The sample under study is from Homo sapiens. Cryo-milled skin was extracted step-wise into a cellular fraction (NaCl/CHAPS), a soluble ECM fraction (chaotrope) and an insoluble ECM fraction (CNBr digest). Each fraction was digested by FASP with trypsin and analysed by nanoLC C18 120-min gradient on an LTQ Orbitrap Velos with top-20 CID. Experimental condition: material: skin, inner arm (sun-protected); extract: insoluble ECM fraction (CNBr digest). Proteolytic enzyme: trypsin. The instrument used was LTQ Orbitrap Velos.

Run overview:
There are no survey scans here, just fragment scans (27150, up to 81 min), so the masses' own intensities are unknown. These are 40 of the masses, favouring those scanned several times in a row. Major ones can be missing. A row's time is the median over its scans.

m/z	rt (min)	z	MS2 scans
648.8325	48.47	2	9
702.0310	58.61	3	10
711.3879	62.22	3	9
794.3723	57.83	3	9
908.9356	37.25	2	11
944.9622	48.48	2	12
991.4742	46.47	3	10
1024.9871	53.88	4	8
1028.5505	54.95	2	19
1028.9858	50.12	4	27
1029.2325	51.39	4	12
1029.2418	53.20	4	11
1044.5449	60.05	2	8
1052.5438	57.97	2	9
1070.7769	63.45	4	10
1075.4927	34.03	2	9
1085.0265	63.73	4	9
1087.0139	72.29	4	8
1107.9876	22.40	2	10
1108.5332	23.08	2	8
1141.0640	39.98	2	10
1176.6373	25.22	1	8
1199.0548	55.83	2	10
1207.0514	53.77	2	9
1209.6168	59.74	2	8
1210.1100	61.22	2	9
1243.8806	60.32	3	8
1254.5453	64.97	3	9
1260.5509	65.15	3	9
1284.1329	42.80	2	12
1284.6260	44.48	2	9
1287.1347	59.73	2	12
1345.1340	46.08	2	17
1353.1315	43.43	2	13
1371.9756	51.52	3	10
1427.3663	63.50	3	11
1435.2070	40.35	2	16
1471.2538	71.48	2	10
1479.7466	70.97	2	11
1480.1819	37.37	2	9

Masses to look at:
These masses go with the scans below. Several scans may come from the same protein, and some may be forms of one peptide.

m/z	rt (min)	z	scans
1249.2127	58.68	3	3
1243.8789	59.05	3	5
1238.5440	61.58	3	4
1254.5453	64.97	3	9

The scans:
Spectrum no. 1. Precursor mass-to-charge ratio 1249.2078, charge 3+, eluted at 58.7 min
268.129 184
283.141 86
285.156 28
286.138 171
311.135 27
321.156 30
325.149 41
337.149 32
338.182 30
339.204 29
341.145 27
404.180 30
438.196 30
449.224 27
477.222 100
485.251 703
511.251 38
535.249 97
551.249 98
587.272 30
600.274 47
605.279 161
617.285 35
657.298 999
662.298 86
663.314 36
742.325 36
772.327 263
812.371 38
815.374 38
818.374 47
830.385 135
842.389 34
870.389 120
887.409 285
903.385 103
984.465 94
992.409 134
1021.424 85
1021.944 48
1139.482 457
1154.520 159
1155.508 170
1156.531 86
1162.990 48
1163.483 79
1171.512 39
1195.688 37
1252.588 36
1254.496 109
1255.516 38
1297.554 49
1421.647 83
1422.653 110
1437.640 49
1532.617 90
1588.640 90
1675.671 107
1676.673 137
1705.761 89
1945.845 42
Match: GPQGHQGPAGPP(+15.99)GPP(+15.99)GP(+15.99)P(+15.99)GP(+15.99)PGVSGGGYDFGYDGDFYR (0.30); GPQGHQGPAGPP(+15.99)GP(+15.99)PGP(+15.99)P(+15.99)GPP(+15.99)GVSGGGYDFGYDGDFYR (0.30); GPQGHQGPAGPP(+15.99)GP(+15.99)PGPP(+15.99)GP(+15.99)P(+15.99)GVSGGGYDFGYDGDFYR (0.05)
Assigned peaks for the leading candidate:
268.129 184 int. GPP(+15.99)
283.141 86 b3
285.156 28 n/a
286.138 171 n/a
311.135 27 n/a
321.156 30 y2-NH3
325.149 41 int. GPP(+15.99)G
337.149 32 n/a
338.182 30 y2
339.204 29 n/a
341.145 27 int. GP(+15.99)P(+15.99)G
404.180 30 n/a
438.196 30 int. P(+15.99)GPP(+15.99)G
449.224 27 a5
477.222 100 b5
485.251 703 y3
511.251 38 int. P(+15.99)PGVSG
535.249 97 int. PP(+15.99)GPP(+15.99)G
551.249 98 n/a
587.272 30 b6-H2O
600.274 47 y4
605.279 161 b6
617.285 35 b14-H2O^2
657.298 999 y5
662.298 86 b7
663.314 36 n/a
742.325 36 b8-NH3
772.327 263 y6
812.371 38 b9-H2O
815.374 38 b18-H2O^2
818.374 47 n/a
830.385 135 b9
842.389 34 n/a
870.389 120 b10-NH3
887.409 285 b10
903.385 103 n/a
984.465 94 b11
992.409 134 y8
1021.424 85 y19^2
1021.944 48 n/a
1139.482 457 y9
1154.520 159 b13
1155.508 170 n/a
1156.531 86 b27-NH3^2
1162.990 48 y22^2
1163.483 79 y22^2 M+1
1171.512 39 n/a
1195.688 37 n/a
1252.588 36 n/a
1254.496 109 y10
1255.516 38 n/a
1297.554 49 n/a
1421.647 83 b16
1422.653 110 b16 M+1
1437.640 49 n/a
1532.617 90 n/a
1588.640 90 y14
1675.671 107 y15
1676.673 137 y15 M+1
1705.761 89 n/a
1945.845 42 n/a

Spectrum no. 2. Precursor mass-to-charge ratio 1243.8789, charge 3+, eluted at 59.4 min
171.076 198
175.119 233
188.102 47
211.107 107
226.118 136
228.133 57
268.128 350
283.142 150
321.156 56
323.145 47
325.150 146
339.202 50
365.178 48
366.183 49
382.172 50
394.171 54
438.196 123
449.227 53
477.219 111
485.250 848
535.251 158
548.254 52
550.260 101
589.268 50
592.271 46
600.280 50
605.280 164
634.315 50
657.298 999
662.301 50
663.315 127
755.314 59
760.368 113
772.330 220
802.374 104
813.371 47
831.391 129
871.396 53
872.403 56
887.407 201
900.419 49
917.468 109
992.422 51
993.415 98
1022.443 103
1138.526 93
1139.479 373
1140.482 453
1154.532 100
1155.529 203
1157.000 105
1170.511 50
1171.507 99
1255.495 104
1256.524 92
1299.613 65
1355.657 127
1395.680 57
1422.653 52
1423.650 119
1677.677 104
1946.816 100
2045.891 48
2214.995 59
Match: no confident match

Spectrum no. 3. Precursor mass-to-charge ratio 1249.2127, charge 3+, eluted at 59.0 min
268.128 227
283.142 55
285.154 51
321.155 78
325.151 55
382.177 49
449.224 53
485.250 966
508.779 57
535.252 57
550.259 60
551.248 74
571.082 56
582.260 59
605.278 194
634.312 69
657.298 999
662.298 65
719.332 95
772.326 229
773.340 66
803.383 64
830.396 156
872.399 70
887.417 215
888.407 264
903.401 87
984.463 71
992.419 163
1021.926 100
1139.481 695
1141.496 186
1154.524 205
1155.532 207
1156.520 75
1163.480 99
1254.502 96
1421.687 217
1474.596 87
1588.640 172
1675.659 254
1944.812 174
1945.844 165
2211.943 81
Match: GPQGHQGPAGPP(+15.99)GP(+15.99)P(+15.99)GPP(+15.99)GPP(+15.99)GVSGGGYDFGYDGDFYR (0.50); GPQGHQGPAGPP(+15.99)GPP(+15.99)GP(+15.99)P(+15.99)GPP(+15.99)GVSGGGYDFGYDGDFYR (0.05); GPQGHQGPAGPP(+15.99)GPP(+15.99)GPP(+15.99)GP(+15.99)P(+15.99)GVSGGGYDFGYDGDFYR (0.05)
Assigned peaks for the leading candidate:
268.128 227 int. GPP(+15.99)
283.142 55 b3
285.154 51 n/a
321.155 78 y2-NH3
325.151 55 int. GPP(+15.99)G
382.177 49 n/a
449.224 53 n/a
485.250 966 y3
508.779 57 n/a
535.252 57 int. P(+15.99)GPP(+15.99)GP
550.259 60 n/a
551.248 74 int. PP(+15.99)GP(+15.99)P(+15.99)G
571.082 56 n/a
582.260 59 y4-H2O
605.278 194 b6
634.312 69 n/a
657.298 999 y5
662.298 65 b7
719.332 95 b16^2
772.326 229 y6
773.340 66 n/a
803.383 64 n/a
830.396 156 b9
872.399 70 n/a
887.417 215 b10
888.407 264 n/a
903.401 87 n/a
984.463 71 b11
992.419 163 y8
1021.926 100 n/a
1139.481 695 y9
1141.496 186 n/a
1154.524 205 b13
1155.532 207 b13 M+1
1156.520 75 b27-NH3^2
1163.480 99 n/a
1254.502 96 y10
1421.687 217 n/a
1474.596 87 y12
1588.640 172 y14
1675.659 254 y15
1944.812 174 y18
1945.844 165 n/a
2211.943 81 y21

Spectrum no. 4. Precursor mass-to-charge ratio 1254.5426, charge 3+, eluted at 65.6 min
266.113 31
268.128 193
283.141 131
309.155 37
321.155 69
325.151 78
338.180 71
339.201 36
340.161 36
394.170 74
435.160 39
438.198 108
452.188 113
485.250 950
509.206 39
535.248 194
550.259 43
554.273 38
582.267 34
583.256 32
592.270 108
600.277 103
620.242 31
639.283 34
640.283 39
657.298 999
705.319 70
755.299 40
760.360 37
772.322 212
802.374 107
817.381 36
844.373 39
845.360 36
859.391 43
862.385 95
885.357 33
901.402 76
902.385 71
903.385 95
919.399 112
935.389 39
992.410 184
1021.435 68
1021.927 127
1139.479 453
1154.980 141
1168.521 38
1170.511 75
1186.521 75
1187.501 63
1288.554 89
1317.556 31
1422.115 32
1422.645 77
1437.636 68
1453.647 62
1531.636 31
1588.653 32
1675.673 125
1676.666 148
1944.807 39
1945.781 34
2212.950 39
Match: GP(+15.99)QGHQGP(+15.99)AGP(+15.99)PGPP(+15.99)GPP(+15.99)GPP(+15.99)GVSGGGYDFGYDGDFYR (0.10); GP(+15.99)QGHQGP(+15.99)AGPP(+15.99)GPP(+15.99)GP(+15.99)PGPP(+15.99)GVSGGGYDFGYDGDFYR (0.10); GPQGH(+15.99)QGP(+15.99)AGP(+15.99)PGPP(+15.99)GP(+15.99)PGPP(+15.99)GVSGGGYDFGYDGDFYR (0.05)
Assigned peaks for the leading candidate:
266.113 31 n/a
268.128 193 int. GP(+15.99)P
283.141 131 n/a
309.155 37 n/a
321.155 69 y2-NH3
325.151 78 int. GP(+15.99)PG
338.180 71 y2
339.201 36 n/a
340.161 36 n/a
394.170 74 n/a
435.160 39 n/a
438.198 108 int. P(+15.99)GPP(+15.99)G
452.188 113 n/a
485.250 950 y3
509.206 39 n/a
535.248 194 int. P(+15.99)PGPP(+15.99)G
550.259 43 n/a
554.273 38 n/a
582.267 34 y4-H2O
583.256 32 y4-NH3
592.270 108 n/a
600.277 103 y4
620.242 31 n/a
639.283 34 y5-H2O
640.283 39 n/a
657.298 999 y5
705.319 70 n/a
755.299 40 y6-NH3
760.360 37 n/a
772.322 212 y6
802.374 107 n/a
817.381 36 n/a
844.373 39 b9-H2O
845.360 36 b9-NH3
859.391 43 n/a
862.385 95 b9
885.357 33 n/a
901.402 76 b10-H2O
902.385 71 b10-NH3
903.385 95 n/a
919.399 112 b10
935.389 39 y7
992.410 184 y8
1021.435 68 y19^2
1021.927 127 y19^2 M+1
1139.479 453 y9
1154.980 141 y22^2
1168.521 38 b13-H2O
1170.511 75 n/a
1186.521 75 b13
1187.501 63 n/a
1288.554 89 y25^2
1317.556 31 n/a
1422.115 32 y28^2
1422.645 77 n/a
1437.636 68 n/a
1453.647 62 b16
1531.636 31 n/a
1588.653 32 y14
1675.673 125 y15
1676.666 148 y15 M+1
1944.807 39 y18
1945.781 34 n/a
2212.950 39 n/a

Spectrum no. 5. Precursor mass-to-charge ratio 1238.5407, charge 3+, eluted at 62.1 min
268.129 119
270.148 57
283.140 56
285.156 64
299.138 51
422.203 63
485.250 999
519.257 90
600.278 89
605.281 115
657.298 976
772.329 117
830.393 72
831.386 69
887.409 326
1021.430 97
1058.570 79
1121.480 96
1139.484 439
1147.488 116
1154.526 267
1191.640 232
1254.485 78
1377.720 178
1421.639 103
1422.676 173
Match: GPQGHQGPAGPP(+15.99)GP(+15.99)PGPPGP(+15.99)PGVSGGGYDFGYDGDFYR (0.10); GPQGHQGPAGP(+15.99)PGPP(+15.99)GPPGP(+15.99)PGVSGGGYDFGYDGDFYR (0.10); GPQGHQGPAGP(+15.99)PGP(+15.99)PGPPGPP(+15.99)GVSGGGYDFGYDGDFYR (0.10)
Assigned peaks for the leading candidate:
268.129 119 int. GPP(+15.99)
270.148 57 n/a
283.140 56 b3
285.156 64 n/a
299.138 51 n/a
422.203 63 int. PGP(+15.99)PG
485.250 999 y3
519.257 90 int. P(+15.99)PGPPG
600.278 89 y4
605.281 115 b6
657.298 976 y5
772.329 117 y6
830.393 72 b9
831.386 69 n/a
887.409 326 b10
1021.430 97 y19^2
1058.570 79 n/a
1121.480 96 y9-H2O
1139.484 439 y9
1147.488 116 n/a
1154.526 267 b13
1191.640 232 n/a
1254.485 78 y10
1377.720 178 n/a
1421.639 103 b16
1422.676 173 n/a

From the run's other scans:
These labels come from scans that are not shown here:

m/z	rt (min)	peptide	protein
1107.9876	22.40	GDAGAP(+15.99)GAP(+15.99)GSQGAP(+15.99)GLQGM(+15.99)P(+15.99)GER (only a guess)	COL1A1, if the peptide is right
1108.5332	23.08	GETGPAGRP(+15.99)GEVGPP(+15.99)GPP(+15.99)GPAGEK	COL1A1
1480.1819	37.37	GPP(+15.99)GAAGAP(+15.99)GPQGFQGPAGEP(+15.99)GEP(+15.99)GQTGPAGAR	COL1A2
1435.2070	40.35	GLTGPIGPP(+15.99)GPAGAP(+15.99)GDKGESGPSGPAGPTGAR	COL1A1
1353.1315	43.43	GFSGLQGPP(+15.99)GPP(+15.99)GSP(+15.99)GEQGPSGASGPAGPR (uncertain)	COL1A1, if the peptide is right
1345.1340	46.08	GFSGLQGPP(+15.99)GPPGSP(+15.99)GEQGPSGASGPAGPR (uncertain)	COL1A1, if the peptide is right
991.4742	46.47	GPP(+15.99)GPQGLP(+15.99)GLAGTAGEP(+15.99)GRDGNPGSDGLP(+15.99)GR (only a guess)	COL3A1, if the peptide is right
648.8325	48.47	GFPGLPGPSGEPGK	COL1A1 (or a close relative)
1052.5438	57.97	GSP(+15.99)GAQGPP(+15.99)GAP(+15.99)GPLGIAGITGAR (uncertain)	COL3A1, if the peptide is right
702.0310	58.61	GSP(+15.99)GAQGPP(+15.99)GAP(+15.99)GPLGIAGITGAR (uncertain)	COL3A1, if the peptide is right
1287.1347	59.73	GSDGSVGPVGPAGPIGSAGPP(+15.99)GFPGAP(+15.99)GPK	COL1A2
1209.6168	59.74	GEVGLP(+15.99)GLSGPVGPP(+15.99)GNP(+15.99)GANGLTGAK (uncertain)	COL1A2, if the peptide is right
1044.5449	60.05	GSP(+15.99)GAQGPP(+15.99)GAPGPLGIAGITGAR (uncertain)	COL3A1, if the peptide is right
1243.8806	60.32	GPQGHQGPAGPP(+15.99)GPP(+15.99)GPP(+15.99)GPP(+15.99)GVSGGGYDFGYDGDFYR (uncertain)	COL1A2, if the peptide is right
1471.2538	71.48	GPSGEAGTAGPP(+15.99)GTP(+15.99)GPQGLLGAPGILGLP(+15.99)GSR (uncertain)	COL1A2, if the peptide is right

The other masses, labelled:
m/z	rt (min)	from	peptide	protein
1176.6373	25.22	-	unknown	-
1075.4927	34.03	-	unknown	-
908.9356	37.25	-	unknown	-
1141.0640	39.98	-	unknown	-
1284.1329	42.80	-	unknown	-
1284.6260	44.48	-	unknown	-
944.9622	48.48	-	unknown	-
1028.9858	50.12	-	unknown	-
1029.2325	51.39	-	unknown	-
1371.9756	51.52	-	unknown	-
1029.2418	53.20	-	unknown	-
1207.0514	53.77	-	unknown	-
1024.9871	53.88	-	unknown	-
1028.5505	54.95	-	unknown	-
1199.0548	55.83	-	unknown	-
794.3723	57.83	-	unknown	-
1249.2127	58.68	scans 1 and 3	GPQGHQGPAGPP(+15.99)GP(+15.99)P(+15.99)GPP(+15.99)GPP(+15.99)GVSGGGYDFGYDGDFYR (uncertain)	COL1A2, if the peptide is right
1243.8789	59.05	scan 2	unknown	-
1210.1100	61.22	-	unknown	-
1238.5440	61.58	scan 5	GPQGHQGPAGPP(+15.99)GP(+15.99)PGPPGP(+15.99)PGVSGGGYDFGYDGDFYR (only a guess)	COL1A2, if the peptide is right
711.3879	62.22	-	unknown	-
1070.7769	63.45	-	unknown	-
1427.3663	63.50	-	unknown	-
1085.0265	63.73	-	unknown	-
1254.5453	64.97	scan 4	GP(+15.99)QGHQGP(+15.99)AGP(+15.99)PGPP(+15.99)GPP(+15.99)GPP(+15.99)GVSGGGYDFGYDGDFYR (only a guess)	COL1A2, if the peptide is right
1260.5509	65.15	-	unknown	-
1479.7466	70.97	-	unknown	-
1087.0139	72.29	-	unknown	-